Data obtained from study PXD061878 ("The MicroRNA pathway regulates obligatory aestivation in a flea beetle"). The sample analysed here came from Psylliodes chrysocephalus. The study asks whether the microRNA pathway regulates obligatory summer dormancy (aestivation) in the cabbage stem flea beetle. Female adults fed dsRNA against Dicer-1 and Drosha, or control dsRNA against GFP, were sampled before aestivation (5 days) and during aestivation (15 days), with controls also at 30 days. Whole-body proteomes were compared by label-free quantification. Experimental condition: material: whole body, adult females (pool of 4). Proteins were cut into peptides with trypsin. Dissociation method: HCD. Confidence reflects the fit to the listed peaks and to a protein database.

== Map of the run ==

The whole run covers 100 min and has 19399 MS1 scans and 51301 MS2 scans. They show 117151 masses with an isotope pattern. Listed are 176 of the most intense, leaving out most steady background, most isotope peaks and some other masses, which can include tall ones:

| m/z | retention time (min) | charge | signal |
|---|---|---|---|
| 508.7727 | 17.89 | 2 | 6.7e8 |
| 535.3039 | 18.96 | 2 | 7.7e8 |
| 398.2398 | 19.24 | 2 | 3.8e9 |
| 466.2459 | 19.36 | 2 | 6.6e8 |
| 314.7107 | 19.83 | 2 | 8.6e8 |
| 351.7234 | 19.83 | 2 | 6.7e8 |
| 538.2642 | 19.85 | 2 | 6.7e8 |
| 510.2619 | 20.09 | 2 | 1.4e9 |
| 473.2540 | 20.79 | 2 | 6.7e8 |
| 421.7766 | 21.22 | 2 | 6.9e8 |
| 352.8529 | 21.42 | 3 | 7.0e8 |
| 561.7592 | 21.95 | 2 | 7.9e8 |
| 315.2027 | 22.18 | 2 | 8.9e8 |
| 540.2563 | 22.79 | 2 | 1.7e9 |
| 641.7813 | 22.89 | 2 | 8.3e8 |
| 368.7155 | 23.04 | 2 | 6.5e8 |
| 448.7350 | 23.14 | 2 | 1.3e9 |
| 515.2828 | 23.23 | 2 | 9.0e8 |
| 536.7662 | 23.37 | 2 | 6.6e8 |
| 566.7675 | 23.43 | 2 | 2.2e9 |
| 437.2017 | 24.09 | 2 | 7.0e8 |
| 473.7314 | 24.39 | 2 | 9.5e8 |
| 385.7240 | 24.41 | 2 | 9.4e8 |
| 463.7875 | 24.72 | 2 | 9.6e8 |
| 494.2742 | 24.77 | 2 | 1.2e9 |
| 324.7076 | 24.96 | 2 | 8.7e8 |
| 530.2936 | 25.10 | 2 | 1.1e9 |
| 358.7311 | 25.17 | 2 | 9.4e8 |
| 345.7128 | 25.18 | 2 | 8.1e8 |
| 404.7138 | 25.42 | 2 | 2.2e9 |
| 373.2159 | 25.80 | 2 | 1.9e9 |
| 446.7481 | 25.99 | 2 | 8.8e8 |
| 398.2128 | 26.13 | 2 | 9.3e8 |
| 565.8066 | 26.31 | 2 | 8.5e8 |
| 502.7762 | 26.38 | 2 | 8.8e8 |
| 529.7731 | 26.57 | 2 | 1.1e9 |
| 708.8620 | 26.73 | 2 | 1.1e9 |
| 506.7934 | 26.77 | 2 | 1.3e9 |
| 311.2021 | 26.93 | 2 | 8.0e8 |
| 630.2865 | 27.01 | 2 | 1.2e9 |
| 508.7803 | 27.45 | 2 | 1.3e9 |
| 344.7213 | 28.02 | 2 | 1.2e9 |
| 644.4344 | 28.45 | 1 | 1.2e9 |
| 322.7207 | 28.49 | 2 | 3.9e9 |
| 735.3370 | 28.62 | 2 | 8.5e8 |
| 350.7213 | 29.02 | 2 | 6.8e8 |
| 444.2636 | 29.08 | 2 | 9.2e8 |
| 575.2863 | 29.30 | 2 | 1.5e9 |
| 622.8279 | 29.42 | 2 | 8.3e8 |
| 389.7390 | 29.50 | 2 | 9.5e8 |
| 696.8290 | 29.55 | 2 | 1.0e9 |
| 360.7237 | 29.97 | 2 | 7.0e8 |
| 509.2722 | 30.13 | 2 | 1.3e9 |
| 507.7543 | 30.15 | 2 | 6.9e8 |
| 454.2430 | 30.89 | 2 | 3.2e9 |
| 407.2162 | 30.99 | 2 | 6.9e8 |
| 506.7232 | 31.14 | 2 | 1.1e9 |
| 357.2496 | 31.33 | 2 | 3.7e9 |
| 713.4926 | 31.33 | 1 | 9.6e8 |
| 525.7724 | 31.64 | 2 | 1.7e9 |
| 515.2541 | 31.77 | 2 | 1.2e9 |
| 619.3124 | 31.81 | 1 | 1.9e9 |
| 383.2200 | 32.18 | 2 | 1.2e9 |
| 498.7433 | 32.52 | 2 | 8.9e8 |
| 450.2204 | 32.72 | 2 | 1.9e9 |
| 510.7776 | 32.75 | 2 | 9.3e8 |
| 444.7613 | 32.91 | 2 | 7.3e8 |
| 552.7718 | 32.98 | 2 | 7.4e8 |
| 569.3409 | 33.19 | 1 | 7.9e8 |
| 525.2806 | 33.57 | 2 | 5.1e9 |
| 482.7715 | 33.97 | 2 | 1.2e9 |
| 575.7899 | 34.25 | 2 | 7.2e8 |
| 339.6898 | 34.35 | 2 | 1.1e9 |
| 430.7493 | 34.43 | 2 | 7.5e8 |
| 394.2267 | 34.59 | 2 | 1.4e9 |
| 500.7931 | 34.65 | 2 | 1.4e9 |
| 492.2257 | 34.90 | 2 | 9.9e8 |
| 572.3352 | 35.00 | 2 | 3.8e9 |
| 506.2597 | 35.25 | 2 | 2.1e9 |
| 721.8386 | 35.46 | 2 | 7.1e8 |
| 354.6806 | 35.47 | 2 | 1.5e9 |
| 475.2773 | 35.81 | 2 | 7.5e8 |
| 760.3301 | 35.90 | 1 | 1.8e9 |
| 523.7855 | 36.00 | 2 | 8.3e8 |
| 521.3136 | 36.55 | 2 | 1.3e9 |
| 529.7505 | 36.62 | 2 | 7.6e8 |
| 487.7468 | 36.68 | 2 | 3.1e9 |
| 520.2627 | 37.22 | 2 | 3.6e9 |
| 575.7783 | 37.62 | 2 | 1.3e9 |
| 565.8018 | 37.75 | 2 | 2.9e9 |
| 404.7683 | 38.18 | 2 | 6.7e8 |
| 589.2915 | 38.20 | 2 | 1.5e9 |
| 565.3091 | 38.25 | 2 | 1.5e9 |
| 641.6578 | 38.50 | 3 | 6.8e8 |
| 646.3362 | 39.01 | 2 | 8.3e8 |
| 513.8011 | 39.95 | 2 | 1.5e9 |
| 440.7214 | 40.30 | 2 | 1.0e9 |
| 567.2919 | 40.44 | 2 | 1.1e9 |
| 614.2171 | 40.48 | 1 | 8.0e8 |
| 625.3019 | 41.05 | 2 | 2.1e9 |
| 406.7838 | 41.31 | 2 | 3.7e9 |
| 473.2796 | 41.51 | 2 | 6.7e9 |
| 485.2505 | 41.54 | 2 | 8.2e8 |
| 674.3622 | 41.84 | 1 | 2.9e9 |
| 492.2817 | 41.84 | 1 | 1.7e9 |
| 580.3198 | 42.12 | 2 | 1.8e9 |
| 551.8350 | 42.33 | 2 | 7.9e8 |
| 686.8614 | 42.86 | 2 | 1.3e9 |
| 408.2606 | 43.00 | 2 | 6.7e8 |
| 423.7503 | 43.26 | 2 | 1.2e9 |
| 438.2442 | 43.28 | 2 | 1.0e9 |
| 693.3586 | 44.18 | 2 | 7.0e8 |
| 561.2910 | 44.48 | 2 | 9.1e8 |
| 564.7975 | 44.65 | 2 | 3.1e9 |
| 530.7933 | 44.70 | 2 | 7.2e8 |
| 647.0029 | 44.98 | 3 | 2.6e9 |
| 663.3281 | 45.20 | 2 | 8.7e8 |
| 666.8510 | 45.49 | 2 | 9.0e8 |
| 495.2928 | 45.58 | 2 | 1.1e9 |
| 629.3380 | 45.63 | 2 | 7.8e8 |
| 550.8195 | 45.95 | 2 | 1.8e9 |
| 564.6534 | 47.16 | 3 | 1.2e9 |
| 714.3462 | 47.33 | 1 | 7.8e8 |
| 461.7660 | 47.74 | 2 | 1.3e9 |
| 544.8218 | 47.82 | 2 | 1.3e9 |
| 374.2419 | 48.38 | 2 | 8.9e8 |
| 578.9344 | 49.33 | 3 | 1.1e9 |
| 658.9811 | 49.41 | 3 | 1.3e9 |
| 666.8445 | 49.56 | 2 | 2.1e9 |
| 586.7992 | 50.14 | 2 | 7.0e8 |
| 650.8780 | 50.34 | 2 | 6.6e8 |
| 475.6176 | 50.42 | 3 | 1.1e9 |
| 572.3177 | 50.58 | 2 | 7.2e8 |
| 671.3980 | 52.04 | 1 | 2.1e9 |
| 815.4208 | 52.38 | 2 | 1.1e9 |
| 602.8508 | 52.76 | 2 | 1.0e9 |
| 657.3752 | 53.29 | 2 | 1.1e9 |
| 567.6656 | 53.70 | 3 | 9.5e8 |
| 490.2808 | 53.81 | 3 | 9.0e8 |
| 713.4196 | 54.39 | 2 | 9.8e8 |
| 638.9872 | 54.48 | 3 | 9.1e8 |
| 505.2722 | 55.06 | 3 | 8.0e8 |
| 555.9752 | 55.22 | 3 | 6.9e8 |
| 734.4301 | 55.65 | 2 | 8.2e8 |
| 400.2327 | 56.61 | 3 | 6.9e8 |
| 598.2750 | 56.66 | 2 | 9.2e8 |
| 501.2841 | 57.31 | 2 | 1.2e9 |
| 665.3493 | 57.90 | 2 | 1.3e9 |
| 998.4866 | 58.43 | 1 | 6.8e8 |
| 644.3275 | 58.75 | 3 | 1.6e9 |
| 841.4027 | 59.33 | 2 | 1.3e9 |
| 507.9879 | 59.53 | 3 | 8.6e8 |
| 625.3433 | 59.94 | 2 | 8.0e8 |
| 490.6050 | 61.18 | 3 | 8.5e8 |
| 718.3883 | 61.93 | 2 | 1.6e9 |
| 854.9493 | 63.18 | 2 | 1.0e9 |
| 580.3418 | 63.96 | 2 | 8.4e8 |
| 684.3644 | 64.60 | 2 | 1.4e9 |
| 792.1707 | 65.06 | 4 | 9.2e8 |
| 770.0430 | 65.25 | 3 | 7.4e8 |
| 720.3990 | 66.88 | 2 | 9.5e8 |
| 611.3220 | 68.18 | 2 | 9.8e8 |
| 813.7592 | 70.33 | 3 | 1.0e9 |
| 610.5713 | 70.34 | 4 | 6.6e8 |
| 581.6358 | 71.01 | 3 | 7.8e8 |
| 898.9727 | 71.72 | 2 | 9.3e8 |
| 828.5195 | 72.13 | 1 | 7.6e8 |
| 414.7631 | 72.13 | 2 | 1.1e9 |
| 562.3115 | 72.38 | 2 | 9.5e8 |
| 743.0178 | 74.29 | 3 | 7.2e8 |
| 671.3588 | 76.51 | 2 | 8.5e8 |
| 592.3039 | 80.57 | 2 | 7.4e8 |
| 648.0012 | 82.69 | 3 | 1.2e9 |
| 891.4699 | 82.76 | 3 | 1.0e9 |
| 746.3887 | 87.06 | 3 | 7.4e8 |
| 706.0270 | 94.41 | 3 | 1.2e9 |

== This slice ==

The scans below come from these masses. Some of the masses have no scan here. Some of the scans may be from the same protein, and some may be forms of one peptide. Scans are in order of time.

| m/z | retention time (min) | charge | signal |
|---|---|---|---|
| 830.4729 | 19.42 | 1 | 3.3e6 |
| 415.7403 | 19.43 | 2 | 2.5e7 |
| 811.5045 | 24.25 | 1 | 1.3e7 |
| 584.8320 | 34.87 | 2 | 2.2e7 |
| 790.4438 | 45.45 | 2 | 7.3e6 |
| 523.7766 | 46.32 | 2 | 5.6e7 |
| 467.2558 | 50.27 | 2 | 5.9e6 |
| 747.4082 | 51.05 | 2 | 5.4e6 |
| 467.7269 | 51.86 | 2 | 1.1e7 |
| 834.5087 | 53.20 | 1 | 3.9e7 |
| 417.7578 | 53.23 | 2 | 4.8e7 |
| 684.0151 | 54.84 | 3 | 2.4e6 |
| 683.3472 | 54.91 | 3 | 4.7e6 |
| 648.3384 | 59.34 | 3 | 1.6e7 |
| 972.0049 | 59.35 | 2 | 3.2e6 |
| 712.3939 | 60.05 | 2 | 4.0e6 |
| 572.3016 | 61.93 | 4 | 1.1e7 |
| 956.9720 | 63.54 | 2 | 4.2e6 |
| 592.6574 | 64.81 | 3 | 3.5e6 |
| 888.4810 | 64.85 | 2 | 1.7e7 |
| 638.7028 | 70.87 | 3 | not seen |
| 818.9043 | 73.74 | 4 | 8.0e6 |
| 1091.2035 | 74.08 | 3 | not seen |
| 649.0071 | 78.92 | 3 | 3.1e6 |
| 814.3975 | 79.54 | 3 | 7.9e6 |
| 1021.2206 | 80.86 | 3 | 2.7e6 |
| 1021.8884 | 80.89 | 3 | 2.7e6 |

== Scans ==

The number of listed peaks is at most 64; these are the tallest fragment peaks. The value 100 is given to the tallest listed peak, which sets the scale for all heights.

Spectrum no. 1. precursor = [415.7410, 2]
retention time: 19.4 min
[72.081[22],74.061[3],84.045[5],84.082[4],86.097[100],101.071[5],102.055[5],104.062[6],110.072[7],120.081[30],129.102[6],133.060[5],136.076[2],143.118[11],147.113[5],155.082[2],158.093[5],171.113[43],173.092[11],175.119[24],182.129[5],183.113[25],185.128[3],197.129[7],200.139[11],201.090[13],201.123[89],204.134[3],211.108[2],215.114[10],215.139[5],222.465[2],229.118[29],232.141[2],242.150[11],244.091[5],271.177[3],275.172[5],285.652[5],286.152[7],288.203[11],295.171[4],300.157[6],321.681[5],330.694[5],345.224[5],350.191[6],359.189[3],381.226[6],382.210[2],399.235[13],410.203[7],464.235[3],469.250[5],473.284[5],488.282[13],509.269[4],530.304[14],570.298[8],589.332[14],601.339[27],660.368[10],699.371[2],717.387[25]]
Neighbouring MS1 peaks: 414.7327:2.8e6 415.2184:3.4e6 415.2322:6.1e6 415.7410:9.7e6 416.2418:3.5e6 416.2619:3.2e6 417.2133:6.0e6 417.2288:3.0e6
Plausible peptides:
#1 LGATAELR (confident)
Protein: Peptidase M20 dimerisation domain-containing protein (PSYICH_LOCUS504, A0A9P0CKF8)
Fragment matches:
- Imm-T, 74.061
- Imm-E-H2O, 84.045
- Imm-L/I, 86.097
- Imm-E, 102.055
- a2, 143.118
- int AT-H2O, 155.082
- y1-NH3, 158.093
- b2, 171.113
- int AT, 173.092
- y1, 175.119
- b3, 242.150
- y2-NH3, 271.177
- y2, 288.203
- y5++, 295.171
- y6-H2O++, 321.681
- y7-H2O++, 350.191
- y3-H2O, 399.235
- y4, 488.282
- y5, 589.332
- y6, 660.368
- y7, 717.387

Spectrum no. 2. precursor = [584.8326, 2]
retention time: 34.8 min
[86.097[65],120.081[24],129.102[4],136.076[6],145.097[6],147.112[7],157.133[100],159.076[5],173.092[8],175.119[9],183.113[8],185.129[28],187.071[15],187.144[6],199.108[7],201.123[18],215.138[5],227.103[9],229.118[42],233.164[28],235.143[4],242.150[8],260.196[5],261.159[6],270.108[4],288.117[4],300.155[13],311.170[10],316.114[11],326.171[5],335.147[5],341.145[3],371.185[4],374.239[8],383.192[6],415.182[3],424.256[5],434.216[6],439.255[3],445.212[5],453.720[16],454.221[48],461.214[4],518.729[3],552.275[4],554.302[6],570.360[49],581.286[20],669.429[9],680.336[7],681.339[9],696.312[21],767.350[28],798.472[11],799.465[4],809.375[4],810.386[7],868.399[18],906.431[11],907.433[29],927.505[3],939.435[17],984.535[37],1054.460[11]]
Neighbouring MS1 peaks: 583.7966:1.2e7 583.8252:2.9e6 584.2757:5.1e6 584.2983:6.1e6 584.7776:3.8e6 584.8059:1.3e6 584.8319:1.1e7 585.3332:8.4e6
Plausible peptides:
#1 AIGEEVPVNIK (confident)
Protein: Peptidase M20 dimerisation domain-containing protein (PSYICH_LOCUS504, A0A9P0CKF8)
Fragment matches:
- Imm-L/I, 86.097
- y1-H2O, 129.102
- y1, 147.112
- a2, 157.133
- b2, 185.129
- b3, 242.150
- y2, 260.196
- int IGE, 300.155
- int PVN, 311.170
- int GEE, 316.114
- int EVP, 326.171
- y3, 374.239
- int GEEV, 415.182
- int PVNI, 424.256
- y5, 570.360
- y6, 669.429
- y7, 798.472
- y8, 927.505
- y9, 984.535

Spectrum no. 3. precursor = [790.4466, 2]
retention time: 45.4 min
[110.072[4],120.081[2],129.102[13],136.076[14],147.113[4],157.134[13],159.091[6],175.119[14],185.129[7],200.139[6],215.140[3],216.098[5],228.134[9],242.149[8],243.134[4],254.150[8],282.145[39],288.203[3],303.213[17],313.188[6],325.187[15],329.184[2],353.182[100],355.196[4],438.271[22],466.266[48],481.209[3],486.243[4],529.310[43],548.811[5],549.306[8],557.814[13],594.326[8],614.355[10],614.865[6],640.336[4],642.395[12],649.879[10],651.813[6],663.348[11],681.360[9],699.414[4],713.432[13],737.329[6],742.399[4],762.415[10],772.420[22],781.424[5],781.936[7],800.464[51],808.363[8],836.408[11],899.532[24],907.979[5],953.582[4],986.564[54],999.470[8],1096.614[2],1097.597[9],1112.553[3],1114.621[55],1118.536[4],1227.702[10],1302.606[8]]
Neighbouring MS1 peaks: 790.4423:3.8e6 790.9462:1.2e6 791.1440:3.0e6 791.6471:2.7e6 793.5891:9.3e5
Plausible peptides:
#1 [-17.0265]-QAVAIQSVSALPEKR (confident)
Protein: Peptidase M20 dimerisation domain-containing protein (PSYICH_LOCUS504, A0A9P0CKF8)
Fragment matches:
- int AI-CO, 157.134
- y1, 175.119
- int AI, 185.129
- int QS, 216.098
- int IQ, 242.149
- a3, 254.150
- b3, 282.145
- y2, 303.213
- int AIQ, 313.188
- a4, 325.187
- int IQS, 329.184
- b4, 353.182
- int PEK, 355.196
- a5, 438.271
- b5, 466.266
- y4, 529.310
- y10-H2O++, 548.811
- y10-NH3++, 549.306
- y10++, 557.814
- b6, 594.326
- y11++, 614.355
- y5, 642.395
- y12++, 649.879
- b7-H2O, 663.348
- b7, 681.360
- y13++, 699.414
- y6, 713.432
- b8-H2O, 762.415
- p-NH3++, 781.936
- y7, 800.464
- y8, 899.532
- y9, 986.564
- y10-H2O, 1096.614
- y10-NH3, 1097.597
- y10, 1114.621
- y11, 1227.702

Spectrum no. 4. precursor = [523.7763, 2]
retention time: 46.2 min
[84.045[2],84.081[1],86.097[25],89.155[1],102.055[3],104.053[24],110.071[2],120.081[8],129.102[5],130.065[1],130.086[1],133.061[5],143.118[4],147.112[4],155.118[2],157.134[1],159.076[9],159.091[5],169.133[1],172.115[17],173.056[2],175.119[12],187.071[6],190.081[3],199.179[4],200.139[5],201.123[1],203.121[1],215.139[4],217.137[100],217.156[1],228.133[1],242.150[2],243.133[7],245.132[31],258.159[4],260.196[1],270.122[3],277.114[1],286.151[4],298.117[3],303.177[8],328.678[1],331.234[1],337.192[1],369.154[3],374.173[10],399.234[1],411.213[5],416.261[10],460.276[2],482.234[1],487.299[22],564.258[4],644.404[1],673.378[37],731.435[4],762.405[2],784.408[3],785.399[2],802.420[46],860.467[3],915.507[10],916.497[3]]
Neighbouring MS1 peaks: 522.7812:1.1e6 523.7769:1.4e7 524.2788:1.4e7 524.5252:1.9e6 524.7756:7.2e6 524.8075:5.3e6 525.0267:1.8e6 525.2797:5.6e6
Plausible peptides:
#1 MLEWALQR (confident)
Protein: Peptidase M20 dimerisation domain-containing protein (PSYICH_LOCUS504, A0A9P0CKF8)
Fragment matches:
- Imm-E-H2O, 84.045
- Imm-L/I, 86.097
- Imm-E, 102.055
- Imm-M, 104.053
- Imm-W, 159.091
- y1, 175.119
- int LE-CO, 215.139
- a2, 217.137
- int LQ, 242.150
- int LE, 243.133
- b2, 245.132
- y2-NH3, 286.151
- y2, 303.177
- y5-NH3++, 328.678
- y5++, 337.192
- b3, 374.173
- y3-NH3, 399.234
- y3, 416.261
- y4, 487.299
- y5, 673.378
- y6-H2O, 784.408
- y6-NH3, 785.399
- y6, 802.420
- y7, 915.507

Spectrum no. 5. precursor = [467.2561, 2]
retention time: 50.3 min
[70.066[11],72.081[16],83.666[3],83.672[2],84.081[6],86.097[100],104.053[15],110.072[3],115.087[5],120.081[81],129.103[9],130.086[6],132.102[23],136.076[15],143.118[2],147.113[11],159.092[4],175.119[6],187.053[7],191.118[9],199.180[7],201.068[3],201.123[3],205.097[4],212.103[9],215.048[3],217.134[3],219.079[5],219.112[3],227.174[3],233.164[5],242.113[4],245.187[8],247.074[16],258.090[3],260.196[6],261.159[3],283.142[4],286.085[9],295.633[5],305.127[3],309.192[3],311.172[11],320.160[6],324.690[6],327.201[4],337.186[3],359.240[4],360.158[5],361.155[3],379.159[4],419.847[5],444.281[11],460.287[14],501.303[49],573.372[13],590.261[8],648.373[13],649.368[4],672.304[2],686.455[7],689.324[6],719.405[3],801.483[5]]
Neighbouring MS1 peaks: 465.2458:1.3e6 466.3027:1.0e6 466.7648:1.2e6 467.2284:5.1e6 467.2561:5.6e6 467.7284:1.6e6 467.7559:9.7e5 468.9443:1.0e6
Plausible peptides:
#1 YTNPNVLI (possible)
Protein: C-type lectin domain-containing protein (PSYICH_LOCUS3506, A0A9P0CLZ9), if the peptide is right
Fragment matches:
- Imm-P, 70.066
- Imm-V, 72.081
- Imm-L/I, 86.097
- y1, 132.102
- Imm-Y, 136.076
- y2-H2O, 227.174
- y2, 245.187
- int PNV, 311.172
- int NVL, 327.201
- b3-H2O, 361.155
- b3, 379.159
- b5, 590.261
- b6-NH3, 672.304
- b6, 689.324
Likely interfering peptide: MDILTAIR (2+), giving y1 175.119, b2 247.074, y3 359.240, b3 360.158, y4 460.287, y5 573.372, y6 686.455, y7 801.483

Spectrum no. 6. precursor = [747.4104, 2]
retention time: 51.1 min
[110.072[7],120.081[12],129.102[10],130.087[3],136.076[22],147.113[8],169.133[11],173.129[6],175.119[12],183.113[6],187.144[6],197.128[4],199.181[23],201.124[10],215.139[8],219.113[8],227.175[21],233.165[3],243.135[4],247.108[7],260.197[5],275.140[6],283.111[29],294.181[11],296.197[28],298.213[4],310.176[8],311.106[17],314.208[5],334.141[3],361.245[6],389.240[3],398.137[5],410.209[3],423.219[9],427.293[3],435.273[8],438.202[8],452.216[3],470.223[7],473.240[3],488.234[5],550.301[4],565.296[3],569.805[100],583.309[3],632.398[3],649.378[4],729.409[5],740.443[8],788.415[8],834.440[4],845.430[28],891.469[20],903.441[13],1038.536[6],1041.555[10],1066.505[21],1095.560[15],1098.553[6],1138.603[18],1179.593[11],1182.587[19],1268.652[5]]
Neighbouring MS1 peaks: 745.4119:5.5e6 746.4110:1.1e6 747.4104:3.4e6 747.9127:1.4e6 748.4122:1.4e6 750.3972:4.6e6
Plausible peptides:
#1 ILEPPVPTLC[+57.0215]AQR (likely)
Protein: C-type lectin domain-containing protein (PSYICH_LOCUS3506, A0A9P0CLZ9), if the peptide is right
Fragment matches:
- y1, 175.119
- a2, 199.181
- b2, 227.175
- int PPV, 294.181
- y7++, 423.219
- y10++, 569.805
- y7, 845.430
- y9, 1041.555
- y10, 1138.603
Likely interfering peptide: VTILYDGENVELK (2+), giving y1 147.113, b2 201.124, y2 260.197, b3 314.208, y3 389.240, b4 427.293, y7 788.415, y8 903.441, y9 1066.505, y10 1179.593

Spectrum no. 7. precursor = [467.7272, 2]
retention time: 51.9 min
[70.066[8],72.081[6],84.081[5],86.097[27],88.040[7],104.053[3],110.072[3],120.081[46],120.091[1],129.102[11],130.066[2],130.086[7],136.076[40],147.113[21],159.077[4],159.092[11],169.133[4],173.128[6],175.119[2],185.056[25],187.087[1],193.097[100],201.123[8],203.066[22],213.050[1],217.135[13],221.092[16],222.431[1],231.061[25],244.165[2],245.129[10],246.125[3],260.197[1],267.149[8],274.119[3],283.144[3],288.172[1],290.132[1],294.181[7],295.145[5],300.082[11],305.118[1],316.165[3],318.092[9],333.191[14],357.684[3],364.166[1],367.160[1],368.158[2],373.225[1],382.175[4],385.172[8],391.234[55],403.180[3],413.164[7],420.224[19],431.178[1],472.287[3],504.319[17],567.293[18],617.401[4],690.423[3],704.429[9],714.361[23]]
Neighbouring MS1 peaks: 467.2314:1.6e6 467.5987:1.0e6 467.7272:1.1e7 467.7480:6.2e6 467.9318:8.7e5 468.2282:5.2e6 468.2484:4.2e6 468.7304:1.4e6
Plausible peptides:
#1 GYFFSWK (confident)
Protein: C-type lectin domain-containing protein (PSYICH_LOCUS3506, A0A9P0CLZ9)
Fragment matches:
- Imm-K-NH3, 84.081
- Imm-F, 120.081
- y1-H2O, 129.102
- y1-NH3, 130.086
- Imm-Y, 136.076
- y1, 147.113
- Imm-W, 159.092
- a2, 193.097
- b2, 221.092
- int SW-CO, 246.125
- int FF-CO, 267.149
- int SW, 274.119
- int FF, 295.145
- y2-NH3, 316.165
- y2, 333.191
- y5++, 357.684
- int FFS-H2O, 364.166
- b3, 368.158
- int FFS, 382.175
- y3, 420.224
- y4, 567.293
- y5, 714.361
Likely interfering peptide: DDSIIPFK (2+), giving b2 231.061, y2 294.181, b3 318.092, y3 391.234, b4 431.178, y4 504.319, y5 617.401, y6 704.429

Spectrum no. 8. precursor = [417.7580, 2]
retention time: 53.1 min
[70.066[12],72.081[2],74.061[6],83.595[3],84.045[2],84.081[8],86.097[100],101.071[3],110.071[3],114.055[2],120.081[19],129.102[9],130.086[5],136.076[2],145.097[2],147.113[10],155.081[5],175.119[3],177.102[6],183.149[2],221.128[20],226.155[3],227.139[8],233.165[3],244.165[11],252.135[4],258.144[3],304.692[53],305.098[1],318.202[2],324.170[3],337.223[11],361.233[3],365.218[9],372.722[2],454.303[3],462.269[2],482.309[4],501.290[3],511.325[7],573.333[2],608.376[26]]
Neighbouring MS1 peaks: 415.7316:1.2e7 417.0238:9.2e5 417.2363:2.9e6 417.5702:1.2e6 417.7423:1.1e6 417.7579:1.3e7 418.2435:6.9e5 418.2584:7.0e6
Plausible peptides:
#1 [+42.0106]-ALPGPLPK (confident)
Protein: Peptidase M20 dimerisation domain-containing protein (PSYICH_LOCUS504, A0A9P0CKF8)
Fragment matches:
- Imm-P, 70.066
- Imm-K-NH3, 84.081
- Imm-L/I, 86.097
- b1, 114.055
- y1-H2O, 129.102
- y1-NH3, 130.086
- y1, 147.113
- int PG, 155.081
- y2-H2O, 226.155
- b2, 227.139
- y2, 244.165
- int PGP, 252.135
- y6++, 304.692
- y7++, 361.233
- int LPGP, 365.218
- y4, 454.303
- int PGPLP, 462.269
- y5, 511.325
- y6, 608.376

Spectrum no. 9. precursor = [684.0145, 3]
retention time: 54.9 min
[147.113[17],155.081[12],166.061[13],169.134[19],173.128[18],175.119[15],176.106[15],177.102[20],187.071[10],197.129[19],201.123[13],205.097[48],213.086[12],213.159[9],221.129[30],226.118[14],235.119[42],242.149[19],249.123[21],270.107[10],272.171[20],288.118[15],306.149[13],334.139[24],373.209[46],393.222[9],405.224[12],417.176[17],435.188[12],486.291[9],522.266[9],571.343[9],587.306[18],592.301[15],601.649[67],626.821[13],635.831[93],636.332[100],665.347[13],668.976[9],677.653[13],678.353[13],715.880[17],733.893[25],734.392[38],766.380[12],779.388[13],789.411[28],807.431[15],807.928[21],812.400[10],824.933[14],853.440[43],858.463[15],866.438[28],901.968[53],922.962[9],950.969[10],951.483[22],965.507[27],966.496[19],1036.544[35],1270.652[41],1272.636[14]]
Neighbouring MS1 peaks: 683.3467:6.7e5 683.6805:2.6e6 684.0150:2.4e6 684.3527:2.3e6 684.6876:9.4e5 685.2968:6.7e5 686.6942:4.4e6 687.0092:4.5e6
Plausible peptides:
#1 FGETFPVPHAVSTGVEFAR via the M+2 peak (confident)
Protein: Tryptophan--tRNA ligase, mitochondrial (PSYICH_LOCUS8530, A0A9P0GF42)
Fragment matches:
- y1, 175.119
- a2, 177.102
- b2, 205.097
- int GET-H2O, 270.107
- int GET, 288.118
- a3, 306.149
- b3, 334.139
- y3, 393.222
- int VPHA, 405.224
- b4-H2O, 417.176
- b4, 435.188
- y4, 522.266
- y11++, 587.306
- y12-H2O++, 626.821
- y12++, 635.831
- y12++ 13C, 636.332
- y6, 678.353
- y14++, 733.893
- y14++ 13C, 734.392
- y15++, 807.431
- y15++ 13C, 807.928
- y8, 866.438
- y9, 965.507
- y10, 1036.544
- y12, 1270.652

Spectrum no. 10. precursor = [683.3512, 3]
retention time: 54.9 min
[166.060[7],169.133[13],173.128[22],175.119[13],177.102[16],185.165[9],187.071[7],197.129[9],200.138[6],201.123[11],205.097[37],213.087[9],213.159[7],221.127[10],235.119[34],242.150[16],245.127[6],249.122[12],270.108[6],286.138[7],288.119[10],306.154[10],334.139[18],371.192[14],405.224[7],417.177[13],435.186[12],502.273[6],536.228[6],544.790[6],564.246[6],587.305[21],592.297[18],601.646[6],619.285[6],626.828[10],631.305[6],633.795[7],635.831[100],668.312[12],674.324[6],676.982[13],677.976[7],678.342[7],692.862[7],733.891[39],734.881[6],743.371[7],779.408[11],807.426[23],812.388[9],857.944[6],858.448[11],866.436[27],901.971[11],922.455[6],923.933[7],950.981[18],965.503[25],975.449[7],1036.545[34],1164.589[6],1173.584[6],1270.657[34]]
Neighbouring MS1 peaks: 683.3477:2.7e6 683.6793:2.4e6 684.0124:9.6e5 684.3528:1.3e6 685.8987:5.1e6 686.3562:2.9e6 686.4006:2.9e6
Plausible peptides:
#1 FGETFPVPHAVSTGVEFAR (probable)
Protein: Tryptophan--tRNA ligase, mitochondrial (PSYICH_LOCUS8530, A0A9P0GF42)
Fragment matches:
- int PV-CO, 169.133
- y1, 175.119
- a2, 177.102
- int GE, 187.071
- int PV, 197.129
- b2, 205.097
- int TF-CO, 221.127
- int PH, 235.119
- int FP, 245.127
- int TF, 249.122
- int GET-H2O, 270.108
- int GVE, 286.138
- int GET, 288.119
- int PHA, 306.154
- b3, 334.139
- int VPHA, 405.224
- b4-H2O, 417.177
- b4, 435.186
- b5-H2O, 564.246
- y11++, 587.305
- y12-H2O++, 626.828
- y12++, 635.831
- y14++, 733.891
- y7, 779.408
- y15++, 807.426
- y16++, 857.944
- y16++ 13C, 858.448
- y8, 866.436
- y18++, 950.981
- y9, 965.503
- y10, 1036.545
- b11-H2O, 1164.589
- y12, 1270.657

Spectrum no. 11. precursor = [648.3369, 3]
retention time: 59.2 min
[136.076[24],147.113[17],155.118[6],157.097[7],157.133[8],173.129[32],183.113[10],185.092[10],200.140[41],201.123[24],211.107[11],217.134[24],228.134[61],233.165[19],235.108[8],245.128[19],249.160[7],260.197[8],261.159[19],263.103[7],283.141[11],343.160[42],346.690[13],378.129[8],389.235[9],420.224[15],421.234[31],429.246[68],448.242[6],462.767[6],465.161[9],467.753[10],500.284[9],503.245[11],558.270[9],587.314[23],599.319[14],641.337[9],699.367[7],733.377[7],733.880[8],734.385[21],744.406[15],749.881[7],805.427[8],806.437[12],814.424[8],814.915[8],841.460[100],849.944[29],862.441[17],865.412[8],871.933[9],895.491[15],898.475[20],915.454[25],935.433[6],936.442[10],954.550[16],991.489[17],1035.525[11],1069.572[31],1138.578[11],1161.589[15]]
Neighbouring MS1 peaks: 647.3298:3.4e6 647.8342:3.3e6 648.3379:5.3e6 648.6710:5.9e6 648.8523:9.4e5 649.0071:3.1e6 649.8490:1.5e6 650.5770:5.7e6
Plausible peptides:
#1 FPSLSLHGIEGAFSAPGQK (confident)
Protein: Peptidase M20 dimerisation domain-containing protein (PSYICH_LOCUS504, A0A9P0CKF8)
Fragment matches:
- y1, 147.113
- a2, 217.134
- b2, 245.128
- int PGQ, 283.141
- b8++, 420.224
- y4, 429.246
- y5, 500.284
- y6, 587.314
- y18+++, 599.319
- y7, 734.385
- y15++, 749.881
- y8, 805.427
- y16++, 806.437
- y17++, 849.944
- y9, 862.441
- y18++, 898.475
- y10, 991.489
- b11, 1138.578
- y12, 1161.589

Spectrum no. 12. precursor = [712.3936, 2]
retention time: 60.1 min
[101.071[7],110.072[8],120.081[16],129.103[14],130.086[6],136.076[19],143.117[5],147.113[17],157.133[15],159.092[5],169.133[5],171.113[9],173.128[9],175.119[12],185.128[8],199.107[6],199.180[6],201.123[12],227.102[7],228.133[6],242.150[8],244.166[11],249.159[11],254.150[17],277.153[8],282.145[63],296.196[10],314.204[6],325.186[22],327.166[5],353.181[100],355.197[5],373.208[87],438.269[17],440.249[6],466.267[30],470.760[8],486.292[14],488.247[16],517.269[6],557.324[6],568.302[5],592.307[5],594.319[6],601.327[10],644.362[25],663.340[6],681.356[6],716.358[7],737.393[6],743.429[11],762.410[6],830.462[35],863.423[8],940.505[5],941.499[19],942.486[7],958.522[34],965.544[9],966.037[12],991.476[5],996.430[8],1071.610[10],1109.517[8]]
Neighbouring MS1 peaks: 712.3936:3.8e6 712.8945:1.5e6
Compared with scan 3, the neutral mass is about 156.11 Da lighter. Recurring here: that scan's b3, b4, b5, b6 and b7. Shifted by that mass: scan 3's y2 to 147.113 (y1 here), y4 to 373.208 (y3 here), y5 to 486.292 (y4 here), y6 to 557.324 (y5 here), y7 to 644.362 (y6 here).
Plausible peptides:
#1 [-17.0265]-QAVAIQSVSALPEK (confident)
Protein: Peptidase M20 dimerisation domain-containing protein (PSYICH_LOCUS504, A0A9P0CKF8)
Fragment matches:
- Imm-Q, 101.071
- y1-H2O, 129.103
- y1-NH3, 130.086
- int AV-CO, 143.117
- y1, 147.113
- int AI-CO, 157.133
- int AV, 171.113
- int AI, 185.128
- int PE-CO, 199.107
- int PE, 227.102
- int IQ, 242.150
- a3, 254.150
- b3, 282.145
- a4, 325.186
- b4, 353.181
- y3-H2O, 355.197
- y3, 373.208
- a5, 438.269
- b5, 466.267
- y9-H2O++, 470.760
- y4, 486.292
- y5, 557.324
- b6, 594.319
- y6, 644.362
- b7-H2O, 663.340
- b7, 681.356
- y7, 743.429
- b8-H2O, 762.410
- y8, 830.462
- y9-H2O, 940.505
- y9-NH3, 941.499
- y9, 958.522
- y10, 1071.610

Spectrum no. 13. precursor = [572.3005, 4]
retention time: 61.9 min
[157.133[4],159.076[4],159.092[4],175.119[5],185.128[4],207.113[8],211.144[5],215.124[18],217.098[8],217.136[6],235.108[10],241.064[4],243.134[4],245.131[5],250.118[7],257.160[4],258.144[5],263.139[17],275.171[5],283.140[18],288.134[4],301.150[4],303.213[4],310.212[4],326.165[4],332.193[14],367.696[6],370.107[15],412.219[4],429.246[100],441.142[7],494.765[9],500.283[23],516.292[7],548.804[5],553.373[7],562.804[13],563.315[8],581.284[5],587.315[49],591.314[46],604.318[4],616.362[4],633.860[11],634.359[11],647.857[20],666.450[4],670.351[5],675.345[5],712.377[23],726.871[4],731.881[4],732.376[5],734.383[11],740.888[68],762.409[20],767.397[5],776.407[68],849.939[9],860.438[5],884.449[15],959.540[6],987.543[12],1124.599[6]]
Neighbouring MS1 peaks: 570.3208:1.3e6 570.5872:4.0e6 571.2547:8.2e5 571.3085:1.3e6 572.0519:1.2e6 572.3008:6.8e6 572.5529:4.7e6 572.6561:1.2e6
Plausible peptides:
#1 WRFPSLSLHGIEGAFSAPGQK via the M+1 peak (confident)
Protein: Peptidase M20 dimerisation domain-containing protein (PSYICH_LOCUS504, A0A9P0CKF8)
Fragment matches:
- int SA, 159.076
- Imm-W, 159.092
- int FS-CO, 207.113
- y4++, 215.124
- int FS-H2O, 217.098
- int FS, 235.108
- int IE, 243.134
- int FP, 245.131
- y2-H2O, 257.160
- y2-NH3, 258.144
- y2, 275.171
- int PGQ, 283.140
- b2-NH3, 326.165
- y3, 332.193
- y7++, 367.696
- y4-NH3, 412.219
- y4, 429.246
- y5, 500.283
- b9++, 562.804
- b4, 587.315
- b10++, 591.314
- b11++, 647.857
- b12++, 712.377
- b13-H2O++, 731.881
- b13-NH3++, 732.376
- y7, 734.383
- b13++, 740.888
- b14-H2O++, 767.397
- b14++, 776.407
- b15++, 849.939
- b16-H2O++, 884.449
- a8, 959.540
- b8, 987.543
- b9, 1124.599

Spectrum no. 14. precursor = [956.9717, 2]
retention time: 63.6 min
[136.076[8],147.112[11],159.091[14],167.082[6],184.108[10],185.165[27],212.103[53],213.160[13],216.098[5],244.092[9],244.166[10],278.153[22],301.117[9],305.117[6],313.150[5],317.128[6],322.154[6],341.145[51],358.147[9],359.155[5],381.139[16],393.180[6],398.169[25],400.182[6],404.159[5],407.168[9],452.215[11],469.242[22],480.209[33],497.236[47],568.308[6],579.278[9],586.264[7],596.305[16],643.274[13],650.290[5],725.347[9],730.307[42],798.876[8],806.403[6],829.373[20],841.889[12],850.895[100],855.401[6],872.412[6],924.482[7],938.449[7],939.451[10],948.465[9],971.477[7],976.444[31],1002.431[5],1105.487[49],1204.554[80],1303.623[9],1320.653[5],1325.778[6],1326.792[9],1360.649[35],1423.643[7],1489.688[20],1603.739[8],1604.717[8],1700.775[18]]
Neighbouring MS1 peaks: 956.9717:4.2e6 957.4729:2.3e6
Plausible peptides:
#1 LVPNEGVVEFVSYSDMK (confident)
Protein: RRM domain-containing protein (PSYICH_LOCUS8262, A0A9P0CZB1)
Fragment matches:
- Imm-Y, 136.076
- y1, 147.112
- int PN-CO, 184.108
- a2, 185.165
- int PN, 212.103
- b2, 213.160
- int NE-CO, 216.098
- int NE, 244.092
- y2, 278.153
- int PNE, 341.145
- y3, 393.180
- int PNEG, 398.169
- int NEGV, 400.182
- y4, 480.209
- int FVSY, 497.236
- int PNEGVV, 596.305
- y5, 643.274
- y6, 730.307
- y7, 829.373
- y15-H2O++, 841.889
- y15++, 850.895
- p-NH3++, 948.465
- y8, 976.444
- y9, 1105.487
- y10, 1204.554
- y11, 1303.623
- y12, 1360.649
- y13, 1489.688
- y14, 1603.739
- y15, 1700.775

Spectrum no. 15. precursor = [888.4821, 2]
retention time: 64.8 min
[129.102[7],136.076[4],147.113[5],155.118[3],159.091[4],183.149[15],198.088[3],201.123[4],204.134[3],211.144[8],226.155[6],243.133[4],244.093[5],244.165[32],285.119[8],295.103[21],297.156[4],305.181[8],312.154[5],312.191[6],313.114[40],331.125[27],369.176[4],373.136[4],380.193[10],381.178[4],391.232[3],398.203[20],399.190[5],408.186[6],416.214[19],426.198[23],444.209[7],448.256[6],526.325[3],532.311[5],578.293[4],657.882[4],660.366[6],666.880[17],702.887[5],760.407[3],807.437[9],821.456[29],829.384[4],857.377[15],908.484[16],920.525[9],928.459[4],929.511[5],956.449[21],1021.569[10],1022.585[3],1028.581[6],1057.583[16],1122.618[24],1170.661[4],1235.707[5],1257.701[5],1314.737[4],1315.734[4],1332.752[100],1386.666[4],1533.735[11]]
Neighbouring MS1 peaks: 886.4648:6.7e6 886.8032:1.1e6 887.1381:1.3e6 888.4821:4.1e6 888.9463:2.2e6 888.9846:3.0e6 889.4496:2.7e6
Plausible peptides:
#1 EGGSIPITLTFQQVTGK (confident)
Protein: Peptidase M20 dimerisation domain-containing protein (PSYICH_LOCUS504, A0A9P0CKF8)
Fragment matches:
- y1-H2O, 129.102
- y1, 147.113
- int IP-CO, 183.149
- int SI, 201.123
- y2, 204.134
- int IP, 211.144
- b3, 244.093
- y3, 305.181
- int PIT, 312.191
- b4-H2O, 313.114
- b4, 331.125
- a5, 416.214
- b5-H2O, 426.198
- b5, 444.209
- int PITLT, 526.325
- y5, 532.311
- y6, 660.366
- y12++, 666.880
- y7, 807.437
- y8, 908.484
- y9, 1021.569
- y10, 1122.618
- y11, 1235.707
- y12-H2O, 1314.737
- y12-NH3, 1315.734
- y12, 1332.752

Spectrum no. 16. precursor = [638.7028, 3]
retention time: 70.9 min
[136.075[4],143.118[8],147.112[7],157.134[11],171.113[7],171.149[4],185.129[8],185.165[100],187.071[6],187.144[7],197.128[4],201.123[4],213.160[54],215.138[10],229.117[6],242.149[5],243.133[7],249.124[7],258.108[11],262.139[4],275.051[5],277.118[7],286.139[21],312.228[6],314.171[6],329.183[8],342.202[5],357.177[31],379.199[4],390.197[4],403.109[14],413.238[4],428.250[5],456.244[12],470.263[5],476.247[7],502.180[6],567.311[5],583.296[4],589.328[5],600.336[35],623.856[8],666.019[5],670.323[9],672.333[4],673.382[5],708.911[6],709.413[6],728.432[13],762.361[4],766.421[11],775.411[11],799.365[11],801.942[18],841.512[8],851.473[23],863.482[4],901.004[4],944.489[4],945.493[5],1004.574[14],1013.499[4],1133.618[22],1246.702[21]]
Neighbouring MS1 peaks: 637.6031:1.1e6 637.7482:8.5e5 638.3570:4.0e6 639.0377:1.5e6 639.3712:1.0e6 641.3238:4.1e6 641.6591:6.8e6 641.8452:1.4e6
Plausible peptides:
#1 LVVADAVIEYLKPIQDK (confident)
Protein: Tryptophan--tRNA ligase, mitochondrial (PSYICH_LOCUS8530, A0A9P0GF42)
Fragment matches:
- Imm-Y, 136.075
- int VA-CO, 143.118
- y1, 147.112
- int VA, 171.113
- a2, 185.165
- int AD, 187.071
- b2, 213.160
- int IE-CO, 215.138
- int IQ, 242.149
- int IE, 243.133
- int ADA, 258.108
- y2, 262.139
- int VAD, 286.139
- b3, 312.228
- int VIE, 342.202
- int IQD, 357.177
- y3, 390.197
- int AVIE, 413.238
- y9++, 567.311
- y5, 600.336
- y10++, 623.856
- y11++, 673.382
- y12++, 708.911
- y12++ 13C, 709.413
- y6, 728.432
- y13++, 766.421
- y14++, 801.942
- y7, 841.512
- y15++, 851.473
- y16++, 901.004
- y8, 1004.574
- y9, 1133.618
- y10, 1246.702

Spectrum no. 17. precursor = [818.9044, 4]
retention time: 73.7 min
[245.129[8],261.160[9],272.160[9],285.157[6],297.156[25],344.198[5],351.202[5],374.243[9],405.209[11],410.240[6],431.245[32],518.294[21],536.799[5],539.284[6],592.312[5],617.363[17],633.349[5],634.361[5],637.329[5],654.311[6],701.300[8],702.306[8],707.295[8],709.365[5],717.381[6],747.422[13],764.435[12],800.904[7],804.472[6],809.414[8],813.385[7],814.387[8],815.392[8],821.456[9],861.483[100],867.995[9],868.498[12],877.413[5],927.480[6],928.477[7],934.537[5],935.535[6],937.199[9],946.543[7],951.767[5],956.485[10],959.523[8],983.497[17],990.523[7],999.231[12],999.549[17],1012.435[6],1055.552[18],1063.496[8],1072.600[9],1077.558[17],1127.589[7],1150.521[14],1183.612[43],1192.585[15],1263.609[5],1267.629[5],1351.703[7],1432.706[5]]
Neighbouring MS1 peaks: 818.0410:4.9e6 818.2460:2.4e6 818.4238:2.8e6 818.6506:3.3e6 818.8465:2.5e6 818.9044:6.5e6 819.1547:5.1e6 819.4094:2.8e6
Plausible peptides:
#1 TVAVYGHLDVQPAQIEDGWDSEPFVLTER via the M+1 peak (probable)
Protein: Peptidase M20 dimerisation domain-containing protein (PSYICH_LOCUS504, A0A9P0CKF8)
Fragment matches:
- int PF, 245.129
- b3, 272.160
- int QPA, 297.156
- int PFV, 344.198
- y3, 405.209
- int PAQI, 410.240
- y7++, 431.245
- y4, 518.294
- y9++, 539.284
- b11++, 592.312
- y5, 617.363
- int PAQIED, 654.311
- y6, 764.435
- y7, 861.483
- b9, 956.485
- y8, 990.523
- b10, 1055.552
- y9, 1077.558
- b11, 1183.612
- y10, 1192.585
- y22-H2O++, 1263.609
- b13, 1351.703

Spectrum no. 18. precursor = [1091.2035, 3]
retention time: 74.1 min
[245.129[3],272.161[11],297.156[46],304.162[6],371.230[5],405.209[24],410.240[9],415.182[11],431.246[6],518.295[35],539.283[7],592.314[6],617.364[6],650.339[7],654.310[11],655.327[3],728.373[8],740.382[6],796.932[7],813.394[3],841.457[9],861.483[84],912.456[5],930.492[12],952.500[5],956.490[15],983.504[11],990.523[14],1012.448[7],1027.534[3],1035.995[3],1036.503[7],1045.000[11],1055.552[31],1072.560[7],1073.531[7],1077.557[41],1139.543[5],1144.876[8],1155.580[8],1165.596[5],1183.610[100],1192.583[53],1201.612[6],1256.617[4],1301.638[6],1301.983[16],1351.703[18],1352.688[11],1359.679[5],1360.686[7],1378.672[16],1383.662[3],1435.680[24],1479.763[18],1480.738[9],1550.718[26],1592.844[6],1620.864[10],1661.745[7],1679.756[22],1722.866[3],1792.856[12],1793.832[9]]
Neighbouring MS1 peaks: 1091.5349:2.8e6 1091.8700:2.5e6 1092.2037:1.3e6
Plausible peptides:
#1 TVAVYGHLDVQPAQIEDGWDSEPFVLTER (confident)
Protein: Peptidase M20 dimerisation domain-containing protein (PSYICH_LOCUS504, A0A9P0CKF8)
Fragment matches:
- int PF, 245.129
- b3, 272.161
- int QPA, 297.156
- y2, 304.162
- b4, 371.230
- y3, 405.209
- int PAQI, 410.240
- int IEDG, 415.182
- y7++, 431.246
- y4, 518.295
- y9++, 539.283
- b11++, 592.314
- y5, 617.364
- int PAQIED, 654.310
- b7, 728.373
- b14++, 740.382
- b15++, 796.932
- b8, 841.457
- y7, 861.483
- b9, 956.490
- y8, 990.523
- y18-H2O++, 1035.995
- y18-H2O++ 13C, 1036.503
- y18++, 1045.000
- b10, 1055.552
- y9, 1077.557
- b11-H2O, 1165.596
- b11, 1183.610
- y10, 1192.583
- b13, 1351.703
- y11, 1378.672
- y12, 1435.680
- b14, 1479.763
- y13, 1550.718
- b15, 1592.844
- y14-H2O, 1661.745
- y14, 1679.756
- y15, 1792.856

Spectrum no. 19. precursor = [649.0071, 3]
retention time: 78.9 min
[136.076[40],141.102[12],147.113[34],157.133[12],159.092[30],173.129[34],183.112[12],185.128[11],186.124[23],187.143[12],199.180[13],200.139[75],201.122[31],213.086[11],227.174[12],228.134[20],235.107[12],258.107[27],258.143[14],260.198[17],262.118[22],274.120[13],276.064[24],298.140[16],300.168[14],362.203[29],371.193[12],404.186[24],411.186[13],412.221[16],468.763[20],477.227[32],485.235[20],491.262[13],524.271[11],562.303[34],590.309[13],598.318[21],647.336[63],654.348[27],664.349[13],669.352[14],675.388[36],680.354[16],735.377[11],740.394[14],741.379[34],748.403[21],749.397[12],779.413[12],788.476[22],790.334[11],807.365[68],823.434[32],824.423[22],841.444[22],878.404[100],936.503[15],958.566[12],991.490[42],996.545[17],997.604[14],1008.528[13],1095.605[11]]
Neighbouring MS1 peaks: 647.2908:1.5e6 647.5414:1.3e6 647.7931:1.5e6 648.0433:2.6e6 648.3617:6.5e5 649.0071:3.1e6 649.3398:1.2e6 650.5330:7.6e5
Plausible peptides:
#1 NIQEIAATLLAC[+57.0215]GIDSQK (confident)
Protein: Tryptophan--tRNA ligase, mitochondrial (PSYICH_LOCUS8530, A0A9P0GF42)
Fragment matches:
- y1, 147.113
- int IA-CO, 157.133
- int IA, 185.128
- int LL-CO, 199.180
- a2, 200.139
- int LL, 227.174
- b2, 228.134
- int QE, 258.107
- y2-NH3, 258.143
- y3, 362.203
- int IQE, 371.193
- y7++, 404.186
- y4, 477.227
- b4, 485.235
- y5, 590.309
- b5, 598.318
- y6, 647.336
- b6, 669.352
- b7, 740.394
- y7-NH3, 790.334
- y7, 807.365
- b8-H2O, 823.434
- b8, 841.444
- y8, 878.404
- y9, 991.490

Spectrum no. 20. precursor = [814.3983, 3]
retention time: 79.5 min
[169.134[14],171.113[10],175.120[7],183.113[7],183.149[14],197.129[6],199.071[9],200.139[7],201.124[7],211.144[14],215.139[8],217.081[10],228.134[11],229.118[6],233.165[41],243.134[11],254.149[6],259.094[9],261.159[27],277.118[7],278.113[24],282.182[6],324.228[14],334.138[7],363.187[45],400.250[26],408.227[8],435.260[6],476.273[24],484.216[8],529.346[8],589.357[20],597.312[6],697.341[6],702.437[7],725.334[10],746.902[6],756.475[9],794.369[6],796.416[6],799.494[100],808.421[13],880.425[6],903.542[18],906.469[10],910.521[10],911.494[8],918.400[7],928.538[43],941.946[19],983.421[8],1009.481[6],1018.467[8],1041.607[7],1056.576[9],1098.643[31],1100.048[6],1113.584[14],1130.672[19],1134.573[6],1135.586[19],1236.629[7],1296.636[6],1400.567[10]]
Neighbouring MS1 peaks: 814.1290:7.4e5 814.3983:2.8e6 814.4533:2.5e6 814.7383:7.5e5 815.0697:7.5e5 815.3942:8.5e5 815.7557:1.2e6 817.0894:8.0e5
Plausible peptides:
#1 FIFEGMEESGSEGLEPLLISEK (confident)
Protein: Peptidase M20 dimerisation domain-containing protein (PSYICH_LOCUS504, A0A9P0CKF8)
Fragment matches:
- int GL, 171.113
- int IS-H2O, 183.113
- int PL-CO, 183.149
- int ES-H2O, 199.071
- int IS, 201.124
- int PL, 211.144
- int LE-CO, 215.139
- int ES, 217.081
- a2, 233.165
- int LE, 243.134
- int EE, 259.094
- b2, 261.159
- int FE, 277.118
- int PLL, 324.228
- int FEG, 334.138
- y3, 363.187
- y7++, 400.250
- b3, 408.227
- y4, 476.273
- y5, 589.357
- a6, 697.341
- y6, 702.437
- b6, 725.334
- y7, 799.494
- y8-H2O, 910.521
- y8, 928.538
- b8, 983.421
- y10, 1098.643
- b13, 1400.567

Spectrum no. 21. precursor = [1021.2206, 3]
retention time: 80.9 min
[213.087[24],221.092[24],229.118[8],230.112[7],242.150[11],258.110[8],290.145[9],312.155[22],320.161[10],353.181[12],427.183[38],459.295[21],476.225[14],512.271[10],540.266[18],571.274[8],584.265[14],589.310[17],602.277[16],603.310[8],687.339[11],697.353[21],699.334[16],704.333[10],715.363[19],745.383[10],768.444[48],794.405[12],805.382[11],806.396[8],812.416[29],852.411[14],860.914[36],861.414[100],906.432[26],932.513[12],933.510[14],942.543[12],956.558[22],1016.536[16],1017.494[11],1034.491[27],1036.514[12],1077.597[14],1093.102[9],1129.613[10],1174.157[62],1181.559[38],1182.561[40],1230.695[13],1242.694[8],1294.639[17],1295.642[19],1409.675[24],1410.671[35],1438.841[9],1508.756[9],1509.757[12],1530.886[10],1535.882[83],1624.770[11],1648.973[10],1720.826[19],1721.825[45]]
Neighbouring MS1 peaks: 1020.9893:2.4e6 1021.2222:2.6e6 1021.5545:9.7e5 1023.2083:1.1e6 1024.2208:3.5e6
Plausible peptides:
#1 DIGSQTLPDGSTIQLPPVLLGTLGNDPSKK (probable)
Protein: Peptidase M20 dimerisation domain-containing protein (PSYICH_LOCUS504, A0A9P0CKF8)
Fragment matches:
- b2, 229.118
- y4, 459.295
- int PDGSTI, 571.274
- b6-H2O, 584.265
- b6, 602.277
- b7-H2O, 697.353
- b7, 715.363
- y7, 745.383
- y15++, 768.444
- b8-H2O, 794.405
- b8, 812.416
- y10, 1016.536
- y11, 1129.613
- y23++, 1174.157
- y24++, 1230.695
- y12, 1242.694
- y14, 1438.841
- b15-H2O, 1508.756
- b15-NH3, 1509.757
- y15, 1535.882
- y16, 1648.973

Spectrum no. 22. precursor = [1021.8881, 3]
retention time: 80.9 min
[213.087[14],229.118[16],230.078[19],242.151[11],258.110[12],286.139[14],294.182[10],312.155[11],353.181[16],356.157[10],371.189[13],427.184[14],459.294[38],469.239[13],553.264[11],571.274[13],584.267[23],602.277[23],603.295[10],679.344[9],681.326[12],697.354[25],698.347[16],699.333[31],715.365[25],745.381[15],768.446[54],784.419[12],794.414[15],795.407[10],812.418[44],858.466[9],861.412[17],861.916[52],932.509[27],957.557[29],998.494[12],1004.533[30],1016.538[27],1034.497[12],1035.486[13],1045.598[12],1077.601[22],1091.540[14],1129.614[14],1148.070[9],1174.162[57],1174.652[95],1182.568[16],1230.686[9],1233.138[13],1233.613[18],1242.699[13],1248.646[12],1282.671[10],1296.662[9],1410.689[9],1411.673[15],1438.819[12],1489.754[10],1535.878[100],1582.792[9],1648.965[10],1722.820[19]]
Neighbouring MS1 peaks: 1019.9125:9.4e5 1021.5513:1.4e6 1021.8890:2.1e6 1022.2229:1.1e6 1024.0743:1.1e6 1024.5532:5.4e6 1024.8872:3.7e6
Plausible peptides:
#1 DIGSQTLPDGSTIQLPPVLLGTLGNDPSKK via the M+2 peak (probable)
Protein: Peptidase M20 dimerisation domain-containing protein (PSYICH_LOCUS504, A0A9P0CKF8)
Fragment matches:
- int PD, 213.087
- b2, 229.118
- int ND, 230.078
- int IQ, 242.151
- b3, 286.139
- int PPV, 294.182
- y4, 459.294
- int PDGSTI, 571.274
- b6-H2O, 584.267
- b6, 602.277
- b7-H2O, 697.354
- b7-NH3, 698.347
- b7, 715.365
- y7, 745.381
- y15++, 768.446
- a8, 784.419
- b8-H2O, 794.414
- b8, 812.418
- y8, 858.466
- y10, 1016.538
- y11, 1129.614
- y23++, 1174.162
- y24++, 1230.686
- y12, 1242.699
- y14, 1438.819
- y15, 1535.878
- y16, 1648.965

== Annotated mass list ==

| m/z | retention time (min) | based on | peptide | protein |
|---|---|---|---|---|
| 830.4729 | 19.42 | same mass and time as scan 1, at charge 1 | LGATAELR | Peptidase M20 dimerisation domain-containing protein (A0A9P0CKF8) |
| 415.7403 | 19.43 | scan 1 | LGATAELR | Peptidase M20 dimerisation domain-containing protein (A0A9P0CKF8) |
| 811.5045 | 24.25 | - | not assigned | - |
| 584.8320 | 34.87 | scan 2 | AIGEEVPVNIK | Peptidase M20 dimerisation domain-containing protein (A0A9P0CKF8) |
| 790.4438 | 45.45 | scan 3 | [-17.0265]-QAVAIQSVSALPEKR | Peptidase M20 dimerisation domain-containing protein (A0A9P0CKF8) |
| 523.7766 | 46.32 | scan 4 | MLEWALQR | Peptidase M20 dimerisation domain-containing protein (A0A9P0CKF8) |
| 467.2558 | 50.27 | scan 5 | YTNPNVLI (only a guess) | C-type lectin domain-containing protein (A0A9P0CLZ9), if the peptide is right |
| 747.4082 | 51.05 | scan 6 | ILEPPVPTLC[+57.0215]AQR (uncertain) | C-type lectin domain-containing protein (A0A9P0CLZ9), if the peptide is right |
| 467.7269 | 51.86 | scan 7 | GYFFSWK | C-type lectin domain-containing protein (A0A9P0CLZ9) |
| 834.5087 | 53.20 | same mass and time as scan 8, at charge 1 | [+42.0106]-ALPGPLPK | Peptidase M20 dimerisation domain-containing protein (A0A9P0CKF8) |
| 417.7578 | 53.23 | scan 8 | [+42.0106]-ALPGPLPK | Peptidase M20 dimerisation domain-containing protein (A0A9P0CKF8) |
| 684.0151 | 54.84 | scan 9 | FGETFPVPHAVSTGVEFAR via the M+2 peak | Tryptophan--tRNA ligase, mitochondrial (A0A9P0GF42) |
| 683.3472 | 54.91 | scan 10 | FGETFPVPHAVSTGVEFAR | Tryptophan--tRNA ligase, mitochondrial (A0A9P0GF42) |
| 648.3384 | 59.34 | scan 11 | FPSLSLHGIEGAFSAPGQK | Peptidase M20 dimerisation domain-containing protein (A0A9P0CKF8) |
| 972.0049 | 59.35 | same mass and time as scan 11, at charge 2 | FPSLSLHGIEGAFSAPGQK | Peptidase M20 dimerisation domain-containing protein (A0A9P0CKF8) |
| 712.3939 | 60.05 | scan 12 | [-17.0265]-QAVAIQSVSALPEK | Peptidase M20 dimerisation domain-containing protein (A0A9P0CKF8) |
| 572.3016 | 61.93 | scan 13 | WRFPSLSLHGIEGAFSAPGQK via the M+1 peak | Peptidase M20 dimerisation domain-containing protein (A0A9P0CKF8) |
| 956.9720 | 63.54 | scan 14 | LVPNEGVVEFVSYSDMK | RRM domain-containing protein (A0A9P0CZB1) |
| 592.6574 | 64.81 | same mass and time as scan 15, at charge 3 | EGGSIPITLTFQQVTGK | Peptidase M20 dimerisation domain-containing protein (A0A9P0CKF8) |
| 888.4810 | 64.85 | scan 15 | EGGSIPITLTFQQVTGK | Peptidase M20 dimerisation domain-containing protein (A0A9P0CKF8) |
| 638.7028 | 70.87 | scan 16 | LVVADAVIEYLKPIQDK | Tryptophan--tRNA ligase, mitochondrial (A0A9P0GF42) |
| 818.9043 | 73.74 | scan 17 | TVAVYGHLDVQPAQIEDGWDSEPFVLTER via the M+1 peak | Peptidase M20 dimerisation domain-containing protein (A0A9P0CKF8) |
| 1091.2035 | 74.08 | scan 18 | TVAVYGHLDVQPAQIEDGWDSEPFVLTER | Peptidase M20 dimerisation domain-containing protein (A0A9P0CKF8) |
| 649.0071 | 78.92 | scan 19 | NIQEIAATLLAC[+57.0215]GIDSQK | Tryptophan--tRNA ligase, mitochondrial (A0A9P0GF42) |
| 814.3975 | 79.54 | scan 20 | FIFEGMEESGSEGLEPLLISEK | Peptidase M20 dimerisation domain-containing protein (A0A9P0CKF8) |
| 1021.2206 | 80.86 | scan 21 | DIGSQTLPDGSTIQLPPVLLGTLGNDPSKK | Peptidase M20 dimerisation domain-containing protein (A0A9P0CKF8) |
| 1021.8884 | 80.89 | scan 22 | DIGSQTLPDGSTIQLPPVLLGTLGNDPSKK via the M+2 peak | Peptidase M20 dimerisation domain-containing protein (A0A9P0CKF8) |

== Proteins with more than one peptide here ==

- Scans 1, 2, 3, 4, 8, 11, 12, 13, 15, 17, 18, 20, 21 and 22: 12 peptides of Peptidase M20 dimerisation domain-containing protein (PSYICH_LOCUS504, A0A9P0CKF8). These scans cover residues 2-9, 27-41, 47-54, 58-124, 152-184, 313-333 and 418-434 of its 477 residues.
- Scans 9, 10, 16 and 19: 3 peptides of Tryptophan--tRNA ligase, mitochondrial (PSYICH_LOCUS8530, A0A9P0GF42). These scans cover residues 88-105, 196-214 and 302-318 of its 371 residues.